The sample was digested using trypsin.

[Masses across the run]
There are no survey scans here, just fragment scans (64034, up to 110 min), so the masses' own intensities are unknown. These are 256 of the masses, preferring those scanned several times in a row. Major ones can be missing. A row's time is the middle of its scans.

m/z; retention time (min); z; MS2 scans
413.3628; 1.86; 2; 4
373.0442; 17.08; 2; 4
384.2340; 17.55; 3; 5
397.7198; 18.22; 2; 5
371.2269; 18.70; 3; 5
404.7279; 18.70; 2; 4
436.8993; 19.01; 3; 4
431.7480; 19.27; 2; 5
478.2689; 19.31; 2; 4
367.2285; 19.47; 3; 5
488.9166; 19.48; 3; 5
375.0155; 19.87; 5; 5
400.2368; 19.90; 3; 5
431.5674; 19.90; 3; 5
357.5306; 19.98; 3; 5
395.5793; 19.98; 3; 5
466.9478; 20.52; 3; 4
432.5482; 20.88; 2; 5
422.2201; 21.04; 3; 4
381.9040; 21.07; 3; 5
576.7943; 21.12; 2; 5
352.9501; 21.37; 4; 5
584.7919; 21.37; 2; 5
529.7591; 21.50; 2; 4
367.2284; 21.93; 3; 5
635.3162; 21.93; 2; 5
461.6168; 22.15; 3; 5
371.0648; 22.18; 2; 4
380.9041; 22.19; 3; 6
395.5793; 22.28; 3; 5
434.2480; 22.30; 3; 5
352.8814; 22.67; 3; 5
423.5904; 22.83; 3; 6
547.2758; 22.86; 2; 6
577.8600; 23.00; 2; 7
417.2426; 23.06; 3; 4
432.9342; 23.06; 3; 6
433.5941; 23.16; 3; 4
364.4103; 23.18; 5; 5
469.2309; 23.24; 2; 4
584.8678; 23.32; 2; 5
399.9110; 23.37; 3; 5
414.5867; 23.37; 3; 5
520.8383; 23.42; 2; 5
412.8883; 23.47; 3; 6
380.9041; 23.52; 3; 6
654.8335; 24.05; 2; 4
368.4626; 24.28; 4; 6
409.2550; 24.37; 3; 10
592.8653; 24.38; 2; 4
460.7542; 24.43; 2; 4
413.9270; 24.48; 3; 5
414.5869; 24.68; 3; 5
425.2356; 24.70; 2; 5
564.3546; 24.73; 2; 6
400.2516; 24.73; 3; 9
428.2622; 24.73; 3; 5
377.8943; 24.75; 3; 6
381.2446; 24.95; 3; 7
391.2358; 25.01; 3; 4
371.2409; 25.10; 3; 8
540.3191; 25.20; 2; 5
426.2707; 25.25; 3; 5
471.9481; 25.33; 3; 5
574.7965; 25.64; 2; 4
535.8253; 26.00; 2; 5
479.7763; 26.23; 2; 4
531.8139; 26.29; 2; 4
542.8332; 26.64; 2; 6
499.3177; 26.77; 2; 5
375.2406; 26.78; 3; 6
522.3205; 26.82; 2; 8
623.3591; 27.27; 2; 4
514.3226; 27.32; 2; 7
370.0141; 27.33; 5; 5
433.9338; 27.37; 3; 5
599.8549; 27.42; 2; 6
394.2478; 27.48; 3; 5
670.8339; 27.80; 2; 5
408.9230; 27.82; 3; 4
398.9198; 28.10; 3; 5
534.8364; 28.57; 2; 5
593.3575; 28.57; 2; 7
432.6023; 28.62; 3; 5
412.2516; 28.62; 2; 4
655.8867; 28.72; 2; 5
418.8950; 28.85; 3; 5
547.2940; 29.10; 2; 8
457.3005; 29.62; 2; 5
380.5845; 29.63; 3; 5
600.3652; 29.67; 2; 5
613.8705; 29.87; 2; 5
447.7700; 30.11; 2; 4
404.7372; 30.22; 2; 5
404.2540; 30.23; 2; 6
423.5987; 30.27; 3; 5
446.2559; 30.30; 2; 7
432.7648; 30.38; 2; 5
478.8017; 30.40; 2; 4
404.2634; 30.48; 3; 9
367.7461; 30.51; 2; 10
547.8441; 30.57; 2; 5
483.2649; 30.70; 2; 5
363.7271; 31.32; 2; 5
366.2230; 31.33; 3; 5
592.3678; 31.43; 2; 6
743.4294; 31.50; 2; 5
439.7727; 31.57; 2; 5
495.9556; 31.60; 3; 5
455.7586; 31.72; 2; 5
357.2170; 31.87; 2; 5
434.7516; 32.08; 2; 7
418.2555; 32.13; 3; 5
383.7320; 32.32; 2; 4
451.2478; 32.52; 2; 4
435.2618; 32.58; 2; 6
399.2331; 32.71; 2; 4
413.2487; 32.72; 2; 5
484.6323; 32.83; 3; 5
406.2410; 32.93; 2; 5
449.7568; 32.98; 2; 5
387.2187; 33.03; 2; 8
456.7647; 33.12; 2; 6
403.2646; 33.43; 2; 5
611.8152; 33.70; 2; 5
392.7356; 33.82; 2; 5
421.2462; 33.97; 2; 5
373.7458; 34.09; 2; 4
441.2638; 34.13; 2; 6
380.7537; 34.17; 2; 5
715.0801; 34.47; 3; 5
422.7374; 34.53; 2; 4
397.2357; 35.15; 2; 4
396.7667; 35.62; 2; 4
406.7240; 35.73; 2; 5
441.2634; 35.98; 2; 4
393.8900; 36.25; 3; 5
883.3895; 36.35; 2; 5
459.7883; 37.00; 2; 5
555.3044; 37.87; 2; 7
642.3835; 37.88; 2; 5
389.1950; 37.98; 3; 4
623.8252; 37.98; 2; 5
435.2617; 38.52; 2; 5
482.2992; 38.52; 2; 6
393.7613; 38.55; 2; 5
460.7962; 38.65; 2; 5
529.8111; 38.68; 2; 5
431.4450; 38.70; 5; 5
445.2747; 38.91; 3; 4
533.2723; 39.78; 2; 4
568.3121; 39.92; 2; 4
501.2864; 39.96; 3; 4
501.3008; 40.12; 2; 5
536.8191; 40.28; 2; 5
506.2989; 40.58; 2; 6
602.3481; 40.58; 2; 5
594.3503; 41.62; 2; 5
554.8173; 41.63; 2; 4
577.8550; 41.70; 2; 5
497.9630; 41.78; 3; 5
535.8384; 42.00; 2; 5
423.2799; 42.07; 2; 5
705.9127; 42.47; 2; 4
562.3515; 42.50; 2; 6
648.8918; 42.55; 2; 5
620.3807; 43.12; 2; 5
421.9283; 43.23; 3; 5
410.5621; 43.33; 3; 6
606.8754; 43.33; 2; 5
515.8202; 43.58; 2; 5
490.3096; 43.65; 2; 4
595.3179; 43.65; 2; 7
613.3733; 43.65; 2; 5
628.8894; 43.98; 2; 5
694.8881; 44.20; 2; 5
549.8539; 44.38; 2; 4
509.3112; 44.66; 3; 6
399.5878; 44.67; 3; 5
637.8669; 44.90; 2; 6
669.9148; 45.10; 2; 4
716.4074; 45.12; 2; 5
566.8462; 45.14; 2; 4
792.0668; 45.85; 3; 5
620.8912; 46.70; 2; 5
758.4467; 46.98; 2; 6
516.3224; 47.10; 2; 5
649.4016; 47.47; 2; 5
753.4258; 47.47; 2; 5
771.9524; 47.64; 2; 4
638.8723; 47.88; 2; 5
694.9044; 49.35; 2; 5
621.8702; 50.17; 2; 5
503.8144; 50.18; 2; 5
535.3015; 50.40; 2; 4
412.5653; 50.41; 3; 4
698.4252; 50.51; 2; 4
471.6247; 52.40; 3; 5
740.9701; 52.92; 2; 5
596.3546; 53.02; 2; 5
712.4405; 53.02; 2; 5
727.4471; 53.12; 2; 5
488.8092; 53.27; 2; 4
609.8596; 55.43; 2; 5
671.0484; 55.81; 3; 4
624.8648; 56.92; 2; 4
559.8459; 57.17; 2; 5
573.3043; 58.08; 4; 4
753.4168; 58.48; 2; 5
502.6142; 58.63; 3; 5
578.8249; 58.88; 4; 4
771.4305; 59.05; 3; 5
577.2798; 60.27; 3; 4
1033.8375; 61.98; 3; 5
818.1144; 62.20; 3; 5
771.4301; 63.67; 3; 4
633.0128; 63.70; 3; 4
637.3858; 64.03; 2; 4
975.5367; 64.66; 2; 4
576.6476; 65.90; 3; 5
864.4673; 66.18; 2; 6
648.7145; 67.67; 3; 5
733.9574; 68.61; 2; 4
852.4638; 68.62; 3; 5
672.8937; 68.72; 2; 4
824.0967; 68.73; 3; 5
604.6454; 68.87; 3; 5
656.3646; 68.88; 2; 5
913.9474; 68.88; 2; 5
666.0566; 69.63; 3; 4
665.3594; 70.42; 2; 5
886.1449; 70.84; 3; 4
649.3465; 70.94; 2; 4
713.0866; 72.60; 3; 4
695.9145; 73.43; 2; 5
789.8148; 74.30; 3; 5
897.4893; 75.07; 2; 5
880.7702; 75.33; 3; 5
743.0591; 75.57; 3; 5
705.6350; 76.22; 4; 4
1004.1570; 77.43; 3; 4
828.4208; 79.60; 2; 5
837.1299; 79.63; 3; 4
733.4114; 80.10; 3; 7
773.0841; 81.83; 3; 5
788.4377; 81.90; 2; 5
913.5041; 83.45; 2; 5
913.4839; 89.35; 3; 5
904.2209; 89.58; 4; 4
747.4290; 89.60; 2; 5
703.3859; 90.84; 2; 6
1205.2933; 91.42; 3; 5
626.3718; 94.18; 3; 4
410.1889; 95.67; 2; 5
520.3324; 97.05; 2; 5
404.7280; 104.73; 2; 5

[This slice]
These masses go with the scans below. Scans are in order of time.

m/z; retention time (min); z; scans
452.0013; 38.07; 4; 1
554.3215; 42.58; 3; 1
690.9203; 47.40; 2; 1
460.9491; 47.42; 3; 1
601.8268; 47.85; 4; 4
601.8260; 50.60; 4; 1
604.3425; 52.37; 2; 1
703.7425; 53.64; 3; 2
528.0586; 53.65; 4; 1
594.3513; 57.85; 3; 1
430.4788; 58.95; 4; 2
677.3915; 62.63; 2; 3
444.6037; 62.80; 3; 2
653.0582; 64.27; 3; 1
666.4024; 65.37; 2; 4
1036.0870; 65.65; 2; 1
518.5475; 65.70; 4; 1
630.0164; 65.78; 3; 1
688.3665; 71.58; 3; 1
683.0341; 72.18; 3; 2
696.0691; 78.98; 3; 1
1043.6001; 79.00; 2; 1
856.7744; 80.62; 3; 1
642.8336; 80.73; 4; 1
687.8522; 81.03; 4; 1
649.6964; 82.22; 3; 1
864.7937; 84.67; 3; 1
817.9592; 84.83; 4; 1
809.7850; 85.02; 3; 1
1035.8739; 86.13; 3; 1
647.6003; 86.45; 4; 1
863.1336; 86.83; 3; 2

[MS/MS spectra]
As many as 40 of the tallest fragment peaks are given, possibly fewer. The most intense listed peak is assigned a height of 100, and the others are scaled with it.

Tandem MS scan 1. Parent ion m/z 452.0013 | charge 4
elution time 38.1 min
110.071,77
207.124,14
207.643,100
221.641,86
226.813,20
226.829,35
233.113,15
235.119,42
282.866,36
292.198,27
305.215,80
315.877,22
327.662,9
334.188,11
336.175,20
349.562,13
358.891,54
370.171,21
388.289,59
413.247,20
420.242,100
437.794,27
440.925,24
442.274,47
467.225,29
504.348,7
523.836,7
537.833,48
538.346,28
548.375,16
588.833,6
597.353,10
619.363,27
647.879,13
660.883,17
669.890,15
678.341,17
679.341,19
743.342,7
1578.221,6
Candidate: [+304.2071]-HK[+304.2071]AEYTPHVD, 0.99
Labelled peaks: 233.113 -> y2 | 370.171 -> y3 | 467.225 -> y4 | 442.274 -> b1 | 221.641 -> b1++ | 437.794 -> b2++ | 292.198 -> b2+++ | 315.877 -> b3+++ | 537.833 -> b4++ | 358.891 -> b4+++ | 619.363 -> b5++ | 413.247 -> b5+++ | 669.890 -> b6++ | 660.883 -> b6-H2O++ | 207.124 -> PH-CO internal | 235.119 -> PH internal | 334.188 -> PHV internal | 504.348 -> K[+304.2071]A internal | 110.071 -> Imm-H | 305.215 -> tag ion

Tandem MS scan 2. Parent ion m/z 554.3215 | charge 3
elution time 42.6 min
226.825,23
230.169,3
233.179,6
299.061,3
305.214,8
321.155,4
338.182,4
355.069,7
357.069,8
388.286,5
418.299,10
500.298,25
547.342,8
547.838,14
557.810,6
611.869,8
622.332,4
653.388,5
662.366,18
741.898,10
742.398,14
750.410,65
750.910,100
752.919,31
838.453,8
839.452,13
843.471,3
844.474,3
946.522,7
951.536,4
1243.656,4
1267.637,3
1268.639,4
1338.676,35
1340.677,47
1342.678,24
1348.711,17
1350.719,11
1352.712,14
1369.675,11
Candidate: [+304.2071]-IEDK[+304.2071]QTYR, 0.99
Labelled peaks: 338.182 -> y2 | 500.298 -> y5++ | 557.810 -> y6++ | 1243.656 -> y7 | 622.332 -> y7++ | 418.299 -> b1 | 547.342 -> b2 | 662.366 -> b3 | 547.838 -> b4++ | 611.869 -> b5++ | 321.155 -> y2-NH3 | 653.388 -> b6-H2O++ | 305.214 -> tag ion

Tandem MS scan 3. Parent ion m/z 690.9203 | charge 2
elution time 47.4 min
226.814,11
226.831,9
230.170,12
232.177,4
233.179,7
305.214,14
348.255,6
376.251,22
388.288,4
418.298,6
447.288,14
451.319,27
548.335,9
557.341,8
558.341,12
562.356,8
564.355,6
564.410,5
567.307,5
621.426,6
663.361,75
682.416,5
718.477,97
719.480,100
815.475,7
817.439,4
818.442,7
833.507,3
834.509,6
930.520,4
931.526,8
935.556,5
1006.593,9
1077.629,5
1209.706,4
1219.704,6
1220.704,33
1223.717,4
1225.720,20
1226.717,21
Candidate: [+304.2071]-AATDPGLK[+304.2071], 0.99
Labelled peaks: 451.319 -> y1 | 621.426 -> y3 | 718.477 -> y4 | 833.507 -> y5 | 376.251 -> b1 | 447.288 -> b2 | 548.335 -> b3 | 663.361 -> b4 | 817.439 -> b6 | 930.520 -> b7 | 348.255 -> a1 | 305.214 -> tag ion

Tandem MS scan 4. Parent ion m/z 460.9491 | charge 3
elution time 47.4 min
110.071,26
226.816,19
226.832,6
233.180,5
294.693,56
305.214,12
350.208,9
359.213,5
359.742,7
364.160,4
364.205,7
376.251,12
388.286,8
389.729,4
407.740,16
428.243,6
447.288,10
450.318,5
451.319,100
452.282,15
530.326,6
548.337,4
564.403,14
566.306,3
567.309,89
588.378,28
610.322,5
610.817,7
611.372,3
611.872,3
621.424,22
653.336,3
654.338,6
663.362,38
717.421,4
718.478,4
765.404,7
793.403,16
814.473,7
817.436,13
Same neutral mass as scan 3, in a different charge state and at about the same time. Shared peaks include that scan's b1, b2, b3, b4, b6, y1, y3 and y4.
Candidate: [+304.2071]-AATDPGLK[+304.2071], 0.99
Labelled peaks: 451.319 -> y1 | 564.403 -> y2 | 621.424 -> y3 | 718.478 -> y4 | 359.742 -> y4++ | 376.251 -> b1 | 447.288 -> b2 | 548.337 -> b3 | 663.362 -> b4 | 817.436 -> b6 | 530.326 -> b3-H2O | 305.214 -> tag ion

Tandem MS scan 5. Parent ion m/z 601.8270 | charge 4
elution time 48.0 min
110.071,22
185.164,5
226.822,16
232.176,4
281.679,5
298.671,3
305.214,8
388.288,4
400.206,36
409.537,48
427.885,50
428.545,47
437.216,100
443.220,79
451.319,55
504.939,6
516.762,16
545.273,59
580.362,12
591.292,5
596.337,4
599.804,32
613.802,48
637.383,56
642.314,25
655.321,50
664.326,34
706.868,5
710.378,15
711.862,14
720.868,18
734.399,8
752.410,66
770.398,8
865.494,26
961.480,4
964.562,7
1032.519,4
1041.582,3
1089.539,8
Candidate: [+304.2071]-YQGGHNAGHTLVIN[+0.9840]GEK[+304.2071], 0.99
Labelled peaks: 451.319 -> y1 | 580.362 -> y2 | 637.383 -> y3 | 752.410 -> y4 | 865.494 -> y5 | 964.562 -> y6 | 596.337 -> b2 | 710.378 -> b4 | 961.480 -> b6 | 1032.519 -> b7 | 516.762 -> b7++ | 1089.539 -> b8 | 545.273 -> b8++ | 613.802 -> b9++ | 409.537 -> b9+++ | 664.326 -> b10++ | 443.220 -> b10+++ | 720.868 -> b11++ | 770.398 -> b12++ | 281.679 -> y2-H2O++ | 734.399 -> y4-H2O | 655.321 -> b10-H2O++ | 711.862 -> b11-H2O++ | 110.071 -> Imm-H | 305.214 -> tag ion

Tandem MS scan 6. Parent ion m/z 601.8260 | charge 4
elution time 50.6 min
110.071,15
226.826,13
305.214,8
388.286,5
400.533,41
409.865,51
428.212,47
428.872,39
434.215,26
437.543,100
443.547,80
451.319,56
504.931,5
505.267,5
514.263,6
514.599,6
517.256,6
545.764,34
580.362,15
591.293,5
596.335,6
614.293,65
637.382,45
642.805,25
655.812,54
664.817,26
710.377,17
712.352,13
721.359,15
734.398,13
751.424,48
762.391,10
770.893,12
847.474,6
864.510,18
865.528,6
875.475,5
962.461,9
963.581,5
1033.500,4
Same precursor as scan 5, but 3 min later. A modification may sit on another residue here, which would move the fragments between the two sites. Recurring here: scan 5's b2, b4, y1, y2 and y3.
Candidate: [+304.2071]-YQGGHN[+0.9840]AGHTLVINGEK[+304.2071], 0.98
Labelled peaks: 451.319 -> y1 | 580.362 -> y2 | 637.382 -> y3 | 751.424 -> y4 | 864.510 -> y5 | 963.581 -> y6 | 596.335 -> b2 | 710.377 -> b4 | 962.461 -> b6 | 1033.500 -> b7 | 517.256 -> b7++ | 545.764 -> b8++ | 614.293 -> b9++ | 409.865 -> b9+++ | 664.817 -> b10++ | 443.547 -> b10+++ | 721.359 -> b11++ | 770.893 -> b12++ | 514.263 -> b12+++ | 734.398 -> y4-NH3 | 847.474 -> y5-NH3 | 655.812 -> b10-H2O++ | 712.352 -> b11-H2O++ | 110.071 -> Imm-H | 305.214 -> tag ion | 514.599 -> b12+++ 13C

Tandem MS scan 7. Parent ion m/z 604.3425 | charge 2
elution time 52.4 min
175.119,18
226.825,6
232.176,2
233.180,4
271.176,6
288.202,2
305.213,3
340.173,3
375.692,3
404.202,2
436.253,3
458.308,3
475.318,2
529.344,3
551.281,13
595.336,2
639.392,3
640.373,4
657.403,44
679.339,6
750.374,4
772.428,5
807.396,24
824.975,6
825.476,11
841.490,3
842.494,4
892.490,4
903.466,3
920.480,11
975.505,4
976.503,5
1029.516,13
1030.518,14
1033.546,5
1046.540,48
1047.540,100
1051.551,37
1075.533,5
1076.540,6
Candidate: [+304.2071]-MDQAGIIR, 0.99
Labelled peaks: 175.119 -> y1 | 288.202 -> y2 | 458.308 -> y4 | 529.344 -> y5 | 657.403 -> y6 | 772.428 -> y7 | 436.253 -> b1 | 551.281 -> b2 | 679.339 -> b3 | 750.374 -> b4 | 807.396 -> b5 | 920.480 -> b6 | 271.176 -> y2-NH3 | 640.373 -> y6-NH3 | 892.490 -> a6 | 595.336 -> parent-H2O++ | 305.213 -> tag ion

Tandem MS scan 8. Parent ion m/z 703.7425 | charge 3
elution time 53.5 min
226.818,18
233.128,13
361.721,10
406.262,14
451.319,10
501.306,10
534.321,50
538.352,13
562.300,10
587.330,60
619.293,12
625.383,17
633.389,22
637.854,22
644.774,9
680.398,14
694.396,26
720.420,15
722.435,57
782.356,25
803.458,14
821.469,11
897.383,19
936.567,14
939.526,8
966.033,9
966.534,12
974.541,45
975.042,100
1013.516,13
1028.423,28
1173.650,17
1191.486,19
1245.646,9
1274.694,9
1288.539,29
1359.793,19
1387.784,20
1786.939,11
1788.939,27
Candidate: [+304.2071]-QAIRVEGDTLPSSK[+304.2071], 0.99
Labelled peaks: 451.319 -> y1 | 538.352 -> y2 | 625.383 -> y3 | 722.435 -> y4 | 361.721 -> y4++ | 936.567 -> y6 | 803.458 -> y12++ | 501.306 -> b6++ | 1173.650 -> b8 | 587.330 -> b8++ | 1274.694 -> b9 | 637.854 -> b9++ | 1387.784 -> b10 | 694.396 -> b10++ | 1359.793 -> a10
Probably mixed in: [+304.2071]-TQVSTPYMDYSHGYR, charge 3, m/z 703.67; its peaks: 534.321 -> b2 | 619.293 -> y5 | 633.389 -> b3 | 720.420 -> b4 | 782.356 -> y6 | 821.469 -> b5 | 897.383 -> y7 | 1028.423 -> y8 | 1191.486 -> y9 | 1288.539 -> y10

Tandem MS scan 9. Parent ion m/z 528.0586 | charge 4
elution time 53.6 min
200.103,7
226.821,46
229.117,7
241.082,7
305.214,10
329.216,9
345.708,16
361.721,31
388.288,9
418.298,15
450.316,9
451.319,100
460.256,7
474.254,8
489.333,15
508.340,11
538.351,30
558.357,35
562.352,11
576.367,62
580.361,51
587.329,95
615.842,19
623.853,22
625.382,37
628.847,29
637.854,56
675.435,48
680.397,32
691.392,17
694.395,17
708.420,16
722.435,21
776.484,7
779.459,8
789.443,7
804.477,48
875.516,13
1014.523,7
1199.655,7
Same neutral mass as scan 8, at another charge and at about the same time. Shared peaks include scan 8's b8++, b9++, b10++, y1, y2, y3, y4 and y4++.
Candidate: [+304.2071]-QAIRVEGDTLPSSK[+304.2071], 0.90
Labelled peaks: 451.319 -> y1 | 538.351 -> y2 | 625.382 -> y3 | 722.435 -> y4 | 361.721 -> y4++ | 587.329 -> b8++ | 637.854 -> b9++ | 694.395 -> b10++ | 628.847 -> b9-H2O++ | 229.117 -> VE internal | 305.214 -> tag ion
Probably mixed in: [+304.2071]-IASVEAQEK[+304.2071], charge 3, m/z 528.31; its peaks: 489.333 -> b2 | 576.367 -> b3 | 580.361 -> y2 | 675.435 -> b4 | 708.420 -> y3 | 779.459 -> y4 | 804.477 -> b5 | 875.516 -> b6

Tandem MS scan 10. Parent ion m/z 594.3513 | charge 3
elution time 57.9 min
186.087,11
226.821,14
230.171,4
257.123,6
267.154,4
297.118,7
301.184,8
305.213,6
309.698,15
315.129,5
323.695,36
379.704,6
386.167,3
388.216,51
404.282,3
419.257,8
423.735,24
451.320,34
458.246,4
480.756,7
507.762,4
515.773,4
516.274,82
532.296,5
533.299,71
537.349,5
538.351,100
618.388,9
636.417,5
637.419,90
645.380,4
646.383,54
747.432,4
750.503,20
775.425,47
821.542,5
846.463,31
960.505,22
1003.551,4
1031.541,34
Candidate: [+304.2071]-NNIEANAIVSK[+304.2071], 0.99
Labelled peaks: 451.320 -> y1 | 538.351 -> y2 | 637.419 -> y3 | 750.503 -> y4 | 821.542 -> y5 | 419.257 -> b1 | 533.299 -> b2 | 646.383 -> b3 | 775.425 -> b4 | 846.463 -> b5 | 960.505 -> b6 | 1031.541 -> b7 | 516.274 -> b2-NH3 | 618.388 -> a3 | 747.432 -> a4 | 1003.551 -> a7 | 186.087 -> AN internal | 257.123 -> ANA internal | 297.118 -> EAN-H2O internal | 315.129 -> EAN internal | 386.167 -> EANA internal | 305.213 -> tag ion

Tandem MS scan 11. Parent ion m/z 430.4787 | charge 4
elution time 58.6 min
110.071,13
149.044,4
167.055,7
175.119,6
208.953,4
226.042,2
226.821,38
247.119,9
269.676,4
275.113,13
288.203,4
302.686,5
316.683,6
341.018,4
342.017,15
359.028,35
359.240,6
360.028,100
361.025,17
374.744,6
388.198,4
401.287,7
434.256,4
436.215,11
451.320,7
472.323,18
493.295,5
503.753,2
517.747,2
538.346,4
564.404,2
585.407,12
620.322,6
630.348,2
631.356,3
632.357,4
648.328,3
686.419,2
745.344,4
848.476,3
Candidate: [+304.2071]-EAN[+0.9840]HNYFHLLR, 0.95
Labelled peaks: 175.119 -> y1 | 288.203 -> y2 | 401.287 -> y3 | 538.346 -> y4 | 269.676 -> y4++ | 848.476 -> y6 | 434.256 -> b1 | 620.322 -> b3 | 436.215 -> b5++ | 517.747 -> b6++ | 110.071 -> Imm-H

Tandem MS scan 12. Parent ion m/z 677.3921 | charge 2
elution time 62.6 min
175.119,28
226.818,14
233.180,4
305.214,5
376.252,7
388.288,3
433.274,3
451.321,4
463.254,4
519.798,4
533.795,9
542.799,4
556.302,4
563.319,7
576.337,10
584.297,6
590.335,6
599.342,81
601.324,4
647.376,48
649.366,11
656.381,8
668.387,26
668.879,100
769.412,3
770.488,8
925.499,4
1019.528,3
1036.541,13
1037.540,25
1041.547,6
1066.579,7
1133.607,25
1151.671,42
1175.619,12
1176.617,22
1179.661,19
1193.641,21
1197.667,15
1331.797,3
Candidate: [+304.2071]-AGENVGVLLR and a sodium ion in place of a proton (+21.982 Da), position not fixed by the fragments, 0.90
Labelled peaks: 175.119 -> y1 | 770.488 -> y7 | 376.252 -> b1 | 433.274 -> b2 | 584.297 -> b3 | 1066.579 -> b8 | 1179.661 -> b9 | 556.302 -> a3 | 1151.671 -> a9 | 668.387 -> parent-H2O++ | 668.879 -> parent-NH3++ | 305.214 -> tag ion

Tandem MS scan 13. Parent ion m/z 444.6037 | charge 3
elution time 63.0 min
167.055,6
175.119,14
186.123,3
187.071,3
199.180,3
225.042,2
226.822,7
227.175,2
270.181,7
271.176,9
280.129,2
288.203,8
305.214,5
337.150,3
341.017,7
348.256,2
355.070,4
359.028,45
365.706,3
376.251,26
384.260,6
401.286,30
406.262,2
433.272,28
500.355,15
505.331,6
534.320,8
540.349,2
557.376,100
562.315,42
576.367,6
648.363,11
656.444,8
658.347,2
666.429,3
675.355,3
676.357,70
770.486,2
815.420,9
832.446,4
Compared with scan 12, this peptide measures about 21.98 Da lighter. Shared peaks include scan 12's b1, b2, y1 and y7. Shifted by that mass: that scan's b3 to 562.315.
Candidate: [+304.2071]-AGENVGVLLR, 0.99
Labelled peaks: 175.119 -> y1 | 288.203 -> y2 | 401.286 -> y3 | 500.355 -> y4 | 557.376 -> y5 | 656.444 -> y6 | 770.486 -> y7 | 376.251 -> b1 | 433.272 -> b2 | 562.315 -> b3 | 676.357 -> b4 | 832.446 -> b6 | 271.176 -> y2-NH3 | 384.260 -> y3-NH3 | 540.349 -> y5-NH3 | 658.347 -> b4-H2O | 815.420 -> b6-NH3 | 348.256 -> a1 | 534.320 -> a3 | 648.363 -> a4 | 187.071 -> GE internal | 199.180 -> LL-CO internal | 227.175 -> LL internal | 270.181 -> GVL internal | 305.214 -> tag ion

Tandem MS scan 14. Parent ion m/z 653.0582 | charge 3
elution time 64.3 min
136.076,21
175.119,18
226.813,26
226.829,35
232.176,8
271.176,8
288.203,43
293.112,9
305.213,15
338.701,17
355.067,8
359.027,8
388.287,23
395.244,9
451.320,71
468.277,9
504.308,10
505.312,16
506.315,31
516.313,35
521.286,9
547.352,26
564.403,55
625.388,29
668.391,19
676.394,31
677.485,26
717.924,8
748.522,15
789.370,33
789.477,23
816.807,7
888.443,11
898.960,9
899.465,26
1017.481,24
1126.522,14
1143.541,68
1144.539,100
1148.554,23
Candidate: NK[+304.2071]ELYEQALLK[+304.2071], 0.99
Labelled peaks: 451.320 -> y1 | 564.403 -> y2 | 677.485 -> y3 | 748.522 -> y4 | 547.352 -> b2 | 676.394 -> b3 | 338.701 -> b3++ | 789.477 -> b4 | 395.244 -> b4++ | 136.076 -> Imm-Y | 305.213 -> tag ion

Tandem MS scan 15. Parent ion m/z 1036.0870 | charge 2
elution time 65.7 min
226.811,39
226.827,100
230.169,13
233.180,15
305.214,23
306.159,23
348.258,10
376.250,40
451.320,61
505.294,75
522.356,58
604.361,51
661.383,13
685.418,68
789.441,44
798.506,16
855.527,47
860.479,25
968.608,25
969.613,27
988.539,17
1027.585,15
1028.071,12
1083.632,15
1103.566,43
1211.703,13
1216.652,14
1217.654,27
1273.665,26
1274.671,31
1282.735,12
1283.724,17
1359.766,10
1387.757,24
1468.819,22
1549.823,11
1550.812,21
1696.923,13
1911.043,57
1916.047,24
Candidate: [+304.2071]-AEVGQAQDLGIYAK[+304.2071], 0.99
Labelled peaks: 451.320 -> y1 | 522.356 -> y2 | 685.418 -> y3 | 798.506 -> y4 | 855.527 -> y5 | 968.608 -> y6 | 1083.632 -> y7 | 1211.703 -> y8 | 1282.735 -> y9 | 376.250 -> b1 | 505.294 -> b2 | 604.361 -> b3 | 661.383 -> b4 | 789.441 -> b5 | 860.479 -> b6 | 988.539 -> b7 | 1103.566 -> b8 | 1216.652 -> b9 | 1273.665 -> b10 | 1549.823 -> b12 | 348.258 -> a1 | 1027.585 -> parent-NH3++ | 305.214 -> tag ion | 969.613 -> y6 13C | 1274.671 -> b10 13C

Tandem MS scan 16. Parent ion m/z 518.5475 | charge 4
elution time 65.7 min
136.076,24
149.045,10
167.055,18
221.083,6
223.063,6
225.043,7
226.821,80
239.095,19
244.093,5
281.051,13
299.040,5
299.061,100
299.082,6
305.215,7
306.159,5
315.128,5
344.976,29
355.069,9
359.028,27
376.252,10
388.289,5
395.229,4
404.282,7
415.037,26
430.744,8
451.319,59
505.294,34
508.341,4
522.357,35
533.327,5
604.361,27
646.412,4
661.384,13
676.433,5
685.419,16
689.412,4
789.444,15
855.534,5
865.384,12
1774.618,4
The same neutral mass as scan 15, at another charge and at about the same time. Recurring here: scan 15's b2, b3, b4, b5, y1, y2, y3 and y5.
Candidate: [+304.2071]-AEVGQAQDLGIYAK[+304.2071], 0.99
Labelled peaks: 451.319 -> y1 | 522.357 -> y2 | 685.419 -> y3 | 855.534 -> y5 | 376.252 -> b1 | 505.294 -> b2 | 604.361 -> b3 | 661.384 -> b4 | 789.444 -> b5 | 315.128 -> AQD internal | 136.076 -> Imm-Y | 305.215 -> tag ion

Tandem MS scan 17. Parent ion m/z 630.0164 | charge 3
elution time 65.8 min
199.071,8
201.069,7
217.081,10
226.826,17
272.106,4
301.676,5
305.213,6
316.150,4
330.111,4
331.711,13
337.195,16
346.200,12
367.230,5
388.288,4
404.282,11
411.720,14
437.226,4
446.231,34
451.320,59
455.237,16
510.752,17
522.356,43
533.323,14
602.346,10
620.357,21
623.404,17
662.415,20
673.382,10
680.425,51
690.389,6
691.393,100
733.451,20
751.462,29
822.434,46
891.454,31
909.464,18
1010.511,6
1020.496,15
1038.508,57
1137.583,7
Candidate: [+304.2071]-VESAMSQ[+0.9840]VAGTAK[+304.2071], 0.99
Labelled peaks: 451.320 -> y1 | 522.356 -> y2 | 623.404 -> y3 | 680.425 -> y4 | 751.462 -> y5 | 404.282 -> b1 | 533.323 -> b2 | 620.357 -> b3 | 691.393 -> b4 | 822.434 -> b5 | 909.464 -> b6 | 1038.508 -> b7 | 1137.583 -> b8 | 662.415 -> y4-H2O | 331.711 -> y4-H2O++ | 733.451 -> y5-H2O | 367.230 -> y5-H2O++ | 602.346 -> b3-H2O | 673.382 -> b4-H2O | 891.454 -> b6-H2O | 1020.496 -> b7-H2O | 1010.511 -> a7 | 199.071 -> ES-H2O internal | 217.081 -> ES internal | 316.150 -> SQ[+0.9840]V internal | 305.213 -> tag ion

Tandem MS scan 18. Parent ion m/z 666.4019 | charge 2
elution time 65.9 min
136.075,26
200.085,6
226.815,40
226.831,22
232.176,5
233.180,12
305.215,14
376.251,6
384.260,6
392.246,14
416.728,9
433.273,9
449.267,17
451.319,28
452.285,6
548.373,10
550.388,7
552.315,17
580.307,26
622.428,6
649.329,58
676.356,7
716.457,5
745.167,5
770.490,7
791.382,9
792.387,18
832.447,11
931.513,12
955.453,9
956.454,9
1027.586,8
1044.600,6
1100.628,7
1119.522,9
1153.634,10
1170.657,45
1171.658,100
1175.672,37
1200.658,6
Same neutral mass as scan 13, at another charge, but 3 min later. The peaks in common include scan 13's b1, b2, b4, b6 and y7.
Candidate: [+304.2071]-AGENVGVLLR, 0.90
Labelled peaks: 770.490 -> y7 | 376.251 -> b1 | 433.273 -> b2 | 676.356 -> b4 | 832.447 -> b6 | 931.513 -> b7 | 1044.600 -> b8 | 384.260 -> y3-NH3 | 305.215 -> tag ion

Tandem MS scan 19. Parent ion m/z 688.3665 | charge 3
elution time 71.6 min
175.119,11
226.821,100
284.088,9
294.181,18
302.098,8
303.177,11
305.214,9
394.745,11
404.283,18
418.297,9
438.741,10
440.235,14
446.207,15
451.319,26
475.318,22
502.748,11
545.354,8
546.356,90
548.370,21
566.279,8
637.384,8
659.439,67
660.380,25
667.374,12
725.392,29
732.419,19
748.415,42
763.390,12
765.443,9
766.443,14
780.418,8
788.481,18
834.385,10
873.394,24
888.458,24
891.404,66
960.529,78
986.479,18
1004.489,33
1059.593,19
Candidate: [+304.2071]-VAALEGDVLGSYQH[+15.9949]GAR, 0.30
Labelled peaks: 175.119 -> y1 | 303.177 -> y3 | 834.385 -> y7 | 891.404 -> y8 | 446.207 -> y8++ | 1004.489 -> y9 | 502.748 -> y9++ | 404.283 -> b1 | 475.318 -> b2 | 546.356 -> b3 | 659.439 -> b4 | 788.481 -> b5 | 960.529 -> b7 | 1059.593 -> b8 | 873.394 -> y8-H2O | 986.479 -> y9-H2O | 284.088 -> EGD-H2O internal | 302.098 -> EGD internal | 305.214 -> tag ion

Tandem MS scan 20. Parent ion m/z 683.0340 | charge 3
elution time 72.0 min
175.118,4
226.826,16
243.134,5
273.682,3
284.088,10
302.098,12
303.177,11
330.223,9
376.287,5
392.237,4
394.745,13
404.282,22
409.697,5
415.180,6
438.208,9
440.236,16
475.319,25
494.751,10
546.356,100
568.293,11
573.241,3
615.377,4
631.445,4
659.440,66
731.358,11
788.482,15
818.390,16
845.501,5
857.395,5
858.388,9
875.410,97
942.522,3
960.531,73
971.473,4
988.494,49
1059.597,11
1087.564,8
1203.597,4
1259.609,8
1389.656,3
Candidate: [+304.2071]-VAALEGDVLGSYQHGAR, 0.99
Labelled peaks: 175.118 -> y1 | 303.177 -> y3 | 440.236 -> y4 | 568.293 -> y5 | 731.358 -> y6 | 818.390 -> y7 | 409.697 -> y7++ | 875.410 -> y8 | 438.208 -> y8++ | 988.494 -> y9 | 494.751 -> y9++ | 1087.564 -> y10 | 1259.609 -> y12 | 404.282 -> b1 | 475.319 -> b2 | 546.356 -> b3 | 659.440 -> b4 | 788.482 -> b5 | 845.501 -> b6 | 960.531 -> b7 | 1059.597 -> b8 | 857.395 -> y8-H2O | 858.388 -> y8-NH3 | 971.473 -> y9-NH3 | 942.522 -> b7-H2O | 376.287 -> a1 | 631.445 -> a4 | 243.134 -> LE internal | 284.088 -> EGD-H2O internal | 302.098 -> EGD internal | 415.180 -> LEGD internal

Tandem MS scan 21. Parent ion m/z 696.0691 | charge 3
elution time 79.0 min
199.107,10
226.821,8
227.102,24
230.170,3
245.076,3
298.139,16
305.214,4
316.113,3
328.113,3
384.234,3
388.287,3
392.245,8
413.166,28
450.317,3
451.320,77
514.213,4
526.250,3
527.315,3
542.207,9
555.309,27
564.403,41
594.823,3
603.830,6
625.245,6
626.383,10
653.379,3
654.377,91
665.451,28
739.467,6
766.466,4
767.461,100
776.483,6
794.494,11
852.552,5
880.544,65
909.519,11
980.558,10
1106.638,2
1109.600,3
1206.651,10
Candidate: [+304.2071]-SYVILPEADETLK[+304.2071], 0.99
Labelled peaks: 451.320 -> y1 | 564.403 -> y2 | 665.451 -> y3 | 794.494 -> y4 | 909.519 -> y5 | 980.558 -> y6 | 1109.600 -> y7 | 1206.651 -> y8 | 603.830 -> y8++ | 392.245 -> b1 | 555.309 -> b2 | 654.377 -> b3 | 767.461 -> b4 | 880.544 -> b5 | 1106.638 -> b7 | 776.483 -> y4-H2O | 594.823 -> y8-H2O++ | 527.315 -> a2 | 626.383 -> a3 | 739.467 -> a4 | 852.552 -> a5 | 199.107 -> PE-CO internal | 227.102 -> PE internal | 245.076 -> DE internal | 298.139 -> PEA internal | 316.113 -> EAD internal | 413.166 -> PEAD internal | 542.207 -> PEADE internal | 305.214 -> tag ion

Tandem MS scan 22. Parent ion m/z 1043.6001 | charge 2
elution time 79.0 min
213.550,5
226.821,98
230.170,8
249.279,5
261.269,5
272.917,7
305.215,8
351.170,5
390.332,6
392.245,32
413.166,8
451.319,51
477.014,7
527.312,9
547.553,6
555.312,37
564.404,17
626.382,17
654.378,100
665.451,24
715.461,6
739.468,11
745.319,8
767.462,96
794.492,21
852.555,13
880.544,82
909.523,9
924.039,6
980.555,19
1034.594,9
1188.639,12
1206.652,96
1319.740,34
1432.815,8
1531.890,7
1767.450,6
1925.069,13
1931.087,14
The same neutral mass as scan 21, in a different charge state and at about the same time. The peaks in common include scan 21's b5, y1, y2, y3, y4, y5, y6 and y8.
Candidate: [+304.2071]-SYVILPEADETLK[+304.2071], 0.99
Labelled peaks: 451.319 -> y1 | 564.404 -> y2 | 665.451 -> y3 | 794.492 -> y4 | 909.523 -> y5 | 980.555 -> y6 | 1206.652 -> y8 | 1319.740 -> y9 | 1432.815 -> y10 | 1531.890 -> y11 | 392.245 -> b1 | 555.312 -> b2 | 654.378 -> b3 | 767.462 -> b4 | 880.544 -> b5 | 1188.639 -> y8-H2O | 527.312 -> a2 | 626.382 -> a3 | 739.468 -> a4 | 852.555 -> a5 | 1034.594 -> parent-H2O++ | 413.166 -> PEAD internal | 305.215 -> tag ion

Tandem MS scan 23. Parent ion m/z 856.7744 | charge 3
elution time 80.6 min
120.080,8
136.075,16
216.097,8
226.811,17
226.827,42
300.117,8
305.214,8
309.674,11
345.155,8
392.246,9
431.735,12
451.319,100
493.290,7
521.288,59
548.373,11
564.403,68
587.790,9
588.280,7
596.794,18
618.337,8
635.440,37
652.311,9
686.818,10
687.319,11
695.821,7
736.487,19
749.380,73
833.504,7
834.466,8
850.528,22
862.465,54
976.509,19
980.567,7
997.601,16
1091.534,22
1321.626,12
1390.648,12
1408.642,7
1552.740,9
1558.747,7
Candidate: [+304.2071]-SEPMLNDTESYFNTAIK[+304.2071], 0.99
Labelled peaks: 451.319 -> y1 | 564.403 -> y2 | 635.440 -> y3 | 736.487 -> y4 | 850.528 -> y5 | 997.601 -> y6 | 392.246 -> b1 | 521.288 -> b2 | 618.337 -> b3 | 749.380 -> b4 | 862.465 -> b5 | 976.509 -> b6 | 1091.534 -> b7 | 1321.626 -> b9 | 833.504 -> y5-NH3 | 980.567 -> y6-NH3 | 1390.648 -> b10-H2O | 493.290 -> a2 | 834.466 -> a5 | 216.097 -> NT internal | 120.080 -> Imm-F | 136.075 -> Imm-Y | 305.214 -> tag ion

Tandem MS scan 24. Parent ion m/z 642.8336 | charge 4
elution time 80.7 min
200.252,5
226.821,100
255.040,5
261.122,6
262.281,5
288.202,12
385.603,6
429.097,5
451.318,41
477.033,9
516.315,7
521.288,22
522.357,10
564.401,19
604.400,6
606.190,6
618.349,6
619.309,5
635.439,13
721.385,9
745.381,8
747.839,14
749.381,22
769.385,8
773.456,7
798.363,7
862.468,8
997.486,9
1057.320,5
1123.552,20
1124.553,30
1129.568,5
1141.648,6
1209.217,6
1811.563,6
Same neutral mass as scan 23, in a different charge state and at about the same time. The peaks in common include scan 23's b2, b4, b5, y1, y2 and y3.
Candidate: [+304.2071]-SEPMLNDTESYFNTAIK[+304.2071], 0.90
Labelled peaks: 451.318 -> y1 | 564.401 -> y2 | 635.439 -> y3 | 521.288 -> b2 | 749.381 -> b4 | 862.468 -> b5 | 721.385 -> a4

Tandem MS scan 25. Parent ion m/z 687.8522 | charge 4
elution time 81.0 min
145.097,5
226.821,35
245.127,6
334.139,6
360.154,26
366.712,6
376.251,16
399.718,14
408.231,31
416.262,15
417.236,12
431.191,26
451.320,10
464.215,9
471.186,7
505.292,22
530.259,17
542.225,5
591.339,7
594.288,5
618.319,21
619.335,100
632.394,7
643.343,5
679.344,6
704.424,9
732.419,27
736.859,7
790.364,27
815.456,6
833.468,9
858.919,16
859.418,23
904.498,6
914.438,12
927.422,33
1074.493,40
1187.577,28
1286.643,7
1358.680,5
Candidate: [+304.2071]-AENITAQPFDAVIFHGDSDQLR, 0.99
Labelled peaks: 416.262 -> y3 | 618.319 -> y5 | 790.364 -> y7 | 927.422 -> y8 | 464.215 -> y8++ | 1074.493 -> y9 | 1187.577 -> y10 | 594.288 -> y10++ | 1286.643 -> y11 | 679.344 -> y12++ | 736.859 -> y13++ | 858.919 -> y15++ | 376.251 -> b1 | 505.292 -> b2 | 619.335 -> b3 | 732.419 -> b4 | 833.468 -> b5 | 904.498 -> b6 | 914.438 -> y16-NH3++ | 815.456 -> b5-H2O | 591.339 -> a3 | 704.424 -> a4 | 245.127 -> PF internal | 334.139 -> FDA internal | 360.154 -> PFD internal | 431.191 -> PFDA internal | 530.259 -> PFDAV internal | 643.343 -> PFDAVI internal | 859.418 -> y15++ 13C

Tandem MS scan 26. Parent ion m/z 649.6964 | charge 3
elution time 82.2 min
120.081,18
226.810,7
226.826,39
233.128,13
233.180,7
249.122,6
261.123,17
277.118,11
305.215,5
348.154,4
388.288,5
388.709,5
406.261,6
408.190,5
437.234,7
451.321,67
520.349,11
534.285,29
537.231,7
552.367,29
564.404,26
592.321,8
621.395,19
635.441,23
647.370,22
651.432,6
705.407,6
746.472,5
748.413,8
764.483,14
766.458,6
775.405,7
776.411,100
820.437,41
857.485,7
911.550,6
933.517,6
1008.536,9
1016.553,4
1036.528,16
Candidate: [+304.2071]-ADTLDITFDVTK[+304.2071], 0.90
Labelled peaks: 451.321 -> y1 | 552.367 -> y2 | 651.432 -> y3 | 766.458 -> y4 | 592.321 -> b3 | 705.407 -> b4 | 820.437 -> b5 | 933.517 -> b6 | 1016.553 -> b7-H2O | 120.081 -> Imm-F | 305.215 -> tag ion

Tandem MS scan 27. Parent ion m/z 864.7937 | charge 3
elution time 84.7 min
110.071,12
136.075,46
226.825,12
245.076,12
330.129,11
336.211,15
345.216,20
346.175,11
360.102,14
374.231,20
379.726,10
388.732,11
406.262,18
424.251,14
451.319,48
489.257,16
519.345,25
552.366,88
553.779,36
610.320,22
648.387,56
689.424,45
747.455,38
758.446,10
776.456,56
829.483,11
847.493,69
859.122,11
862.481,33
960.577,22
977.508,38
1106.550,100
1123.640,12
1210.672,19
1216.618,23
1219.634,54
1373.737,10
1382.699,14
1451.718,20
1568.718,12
Candidate: [+304.2071]-TIEVDDELYSYIASHTK[+304.2071], 0.99
Labelled peaks: 451.319 -> y1 | 552.366 -> y2 | 689.424 -> y3 | 345.216 -> y3++ | 776.456 -> y4 | 388.732 -> y4++ | 847.493 -> y5 | 424.251 -> y5++ | 960.577 -> y6 | 1123.640 -> y7 | 1210.672 -> y8 | 1373.737 -> y9 | 406.262 -> b1 | 519.345 -> b2 | 648.387 -> b3 | 747.455 -> b4 | 862.481 -> b5 | 977.508 -> b6 | 1106.550 -> b7 | 1219.634 -> b8 | 1382.699 -> b9 | 336.211 -> y3-H2O++ | 758.446 -> y4-H2O | 379.726 -> y4-H2O++ | 829.483 -> y5-H2O | 1451.718 -> b10-H2O | 859.122 -> parent-NH3+++ | 245.076 -> DE internal | 330.129 -> VDD internal | 360.102 -> DDE internal | 110.071 -> Imm-H | 136.075 -> Imm-Y

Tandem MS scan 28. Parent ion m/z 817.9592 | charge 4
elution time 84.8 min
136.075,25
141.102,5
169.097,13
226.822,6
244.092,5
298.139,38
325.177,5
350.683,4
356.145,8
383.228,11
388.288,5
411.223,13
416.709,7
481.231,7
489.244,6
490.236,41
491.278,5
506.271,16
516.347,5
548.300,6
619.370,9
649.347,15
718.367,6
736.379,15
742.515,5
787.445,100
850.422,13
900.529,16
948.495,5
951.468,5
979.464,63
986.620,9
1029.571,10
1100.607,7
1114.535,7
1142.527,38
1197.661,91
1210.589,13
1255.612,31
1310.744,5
Candidate: [+304.2071]-SINVDDFDPEELATK[+304.2071]PVK[+304.2071]LPE, 0.60
Labelled peaks: 986.620 -> y6 | 619.370 -> b3 | 948.495 -> b6 | 1210.589 -> b8

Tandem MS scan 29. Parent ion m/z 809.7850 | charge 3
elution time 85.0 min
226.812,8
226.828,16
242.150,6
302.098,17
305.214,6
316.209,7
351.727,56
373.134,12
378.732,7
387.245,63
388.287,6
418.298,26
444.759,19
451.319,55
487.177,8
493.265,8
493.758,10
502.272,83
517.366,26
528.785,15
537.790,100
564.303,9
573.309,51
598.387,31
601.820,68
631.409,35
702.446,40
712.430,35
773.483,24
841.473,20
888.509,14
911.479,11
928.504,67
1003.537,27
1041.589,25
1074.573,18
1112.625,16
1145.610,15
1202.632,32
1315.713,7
Candidate: [+304.2071]-IVNAADDAAGLAISENFK[+304.2071], 0.99
Labelled peaks: 451.319 -> y1 | 598.387 -> y2 | 712.430 -> y3 | 841.473 -> y4 | 928.504 -> y5 | 1041.589 -> y6 | 1112.625 -> y7 | 418.298 -> b1 | 517.366 -> b2 | 631.409 -> b3 | 702.446 -> b4 | 773.483 -> b5 | 888.509 -> b6 | 1003.537 -> b7 | 1074.573 -> b8 | 1145.610 -> b9 | 1202.632 -> b10 | 1315.713 -> b11 | 911.479 -> y5-NH3 | 242.150 -> AGL internal | 302.098 -> ADD internal | 373.134 -> AADD internal | 305.214 -> tag ion

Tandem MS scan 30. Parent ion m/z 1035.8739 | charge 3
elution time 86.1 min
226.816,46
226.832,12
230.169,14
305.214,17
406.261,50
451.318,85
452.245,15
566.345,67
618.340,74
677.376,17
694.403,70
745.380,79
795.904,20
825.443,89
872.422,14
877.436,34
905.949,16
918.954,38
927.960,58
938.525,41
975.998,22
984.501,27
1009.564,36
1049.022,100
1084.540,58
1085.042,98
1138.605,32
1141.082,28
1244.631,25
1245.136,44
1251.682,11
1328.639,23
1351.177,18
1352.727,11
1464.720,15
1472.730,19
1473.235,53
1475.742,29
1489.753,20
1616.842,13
Candidate: [+304.2071]-TPDERFPGAVDTYTIEALMQDK[+304.2071], 0.99
Labelled peaks: 451.318 -> y1 | 566.345 -> y2 | 694.403 -> y3 | 825.443 -> y4 | 938.525 -> y5 | 1009.564 -> y6 | 1138.605 -> y7 | 1251.682 -> y8 | 1352.727 -> y9 | 1616.842 -> y11 | 1244.631 -> y19++ | 406.261 -> b1 | 618.340 -> b3 | 452.245 -> b5++ | 1489.753 -> b11 | 745.380 -> b11++ | 795.904 -> b12++ | 877.436 -> b13++ | 927.960 -> b14++ | 984.501 -> b15++ | 1049.022 -> b16++ | 1084.540 -> b17++ | 1141.082 -> b18++ | 677.376 -> y3-NH3 | 1472.730 -> b11-NH3 | 918.954 -> b14-H2O++ | 305.214 -> tag ion | 1085.042 -> b17++ 13C | 1245.136 -> y19++ 13C

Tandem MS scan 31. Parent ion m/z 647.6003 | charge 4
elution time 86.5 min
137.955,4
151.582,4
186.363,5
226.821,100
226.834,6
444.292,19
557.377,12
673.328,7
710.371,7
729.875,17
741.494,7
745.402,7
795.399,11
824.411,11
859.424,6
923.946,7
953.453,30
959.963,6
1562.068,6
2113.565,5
Candidate: [+304.2071]-APTDGEQDRALMQEALLAVVR, 0.90
Labelled peaks: 444.292 -> y4 | 557.377 -> y5 | 741.494 -> y7 | 673.328 -> b10++ | 729.875 -> b11++ | 795.399 -> b12++ | 859.424 -> b13++ | 923.946 -> b14++

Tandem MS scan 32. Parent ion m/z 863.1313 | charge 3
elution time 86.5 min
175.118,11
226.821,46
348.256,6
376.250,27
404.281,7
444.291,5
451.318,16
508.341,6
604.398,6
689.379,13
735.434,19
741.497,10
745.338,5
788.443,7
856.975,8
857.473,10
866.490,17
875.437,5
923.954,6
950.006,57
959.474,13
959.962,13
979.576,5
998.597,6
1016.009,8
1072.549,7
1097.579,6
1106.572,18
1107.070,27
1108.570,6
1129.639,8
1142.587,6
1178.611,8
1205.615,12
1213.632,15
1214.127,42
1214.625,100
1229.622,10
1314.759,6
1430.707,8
The same neutral mass as scan 31, in a different charge state and at about the same time. Recurring here: scan 31's b14++, y4 and y7.
Candidate: [+304.2071]-APTDGEQDRALMQEALLAVVR, 0.99
Labelled peaks: 175.118 -> y1 | 444.291 -> y4 | 741.497 -> y7 | 998.597 -> y9 | 1129.639 -> y10 | 735.434 -> y13++ | 856.975 -> y15++ | 950.006 -> y17++ | 1106.572 -> y20++ | 376.250 -> b1 | 689.379 -> b4 | 875.437 -> b6 | 923.954 -> b14++ | 959.474 -> b15++ | 1016.009 -> b16++ | 1072.549 -> b17++ | 348.256 -> a1 | 857.473 -> y15++ 13C | 1107.070 -> y20++ 13C

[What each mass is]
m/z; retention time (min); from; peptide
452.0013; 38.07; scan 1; [+304.2071]-HK[+304.2071]AEYTPHVD
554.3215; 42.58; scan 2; [+304.2071]-IEDK[+304.2071]QTYR
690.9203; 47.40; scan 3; [+304.2071]-AATDPGLK[+304.2071]
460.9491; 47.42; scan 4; [+304.2071]-AATDPGLK[+304.2071]
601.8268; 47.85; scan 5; [+304.2071]-YQGGHNAGHTLVIN[+0.9840]GEK[+304.2071]
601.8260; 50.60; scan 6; [+304.2071]-YQGGHN[+0.9840]AGHTLVINGEK[+304.2071]
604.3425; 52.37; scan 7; [+304.2071]-MDQAGIIR
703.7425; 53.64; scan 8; [+304.2071]-QAIRVEGDTLPSSK[+304.2071]
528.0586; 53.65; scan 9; [+304.2071]-QAIRVEGDTLPSSK[+304.2071]
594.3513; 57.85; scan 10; [+304.2071]-NNIEANAIVSK[+304.2071]
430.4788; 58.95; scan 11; [+304.2071]-EAN[+0.9840]HNYFHLLR
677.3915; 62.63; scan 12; [+304.2071]-AGENVGVLLR and a sodium ion in place of a proton (+21.982 Da), position not fixed by the fragments
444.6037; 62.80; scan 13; [+304.2071]-AGENVGVLLR
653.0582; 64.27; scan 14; NK[+304.2071]ELYEQALLK[+304.2071]
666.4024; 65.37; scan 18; [+304.2071]-AGENVGVLLR
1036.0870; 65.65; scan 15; [+304.2071]-AEVGQAQDLGIYAK[+304.2071]
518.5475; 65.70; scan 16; [+304.2071]-AEVGQAQDLGIYAK[+304.2071]
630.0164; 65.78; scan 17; [+304.2071]-VESAMSQ[+0.9840]VAGTAK[+304.2071]
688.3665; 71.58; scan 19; [+304.2071]-VAALEGDVLGSYQH[+15.9949]GAR (only a guess)
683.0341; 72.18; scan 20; [+304.2071]-VAALEGDVLGSYQHGAR
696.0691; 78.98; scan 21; [+304.2071]-SYVILPEADETLK[+304.2071]
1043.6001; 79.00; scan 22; [+304.2071]-SYVILPEADETLK[+304.2071]
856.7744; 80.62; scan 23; [+304.2071]-SEPMLNDTESYFNTAIK[+304.2071]
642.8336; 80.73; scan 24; [+304.2071]-SEPMLNDTESYFNTAIK[+304.2071]
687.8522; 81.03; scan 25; [+304.2071]-AENITAQPFDAVIFHGDSDQLR
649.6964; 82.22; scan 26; [+304.2071]-ADTLDITFDVTK[+304.2071]
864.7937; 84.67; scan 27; [+304.2071]-TIEVDDELYSYIASHTK[+304.2071]
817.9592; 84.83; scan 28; [+304.2071]-SINVDDFDPEELATK[+304.2071]PVK[+304.2071]LPE (uncertain)
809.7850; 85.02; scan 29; [+304.2071]-IVNAADDAAGLAISENFK[+304.2071]
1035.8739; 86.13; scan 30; [+304.2071]-TPDERFPGAVDTYTIEALMQDK[+304.2071]
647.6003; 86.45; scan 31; [+304.2071]-APTDGEQDRALMQEALLAVVR
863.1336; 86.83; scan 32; [+304.2071]-APTDGEQDRALMQEALLAVVR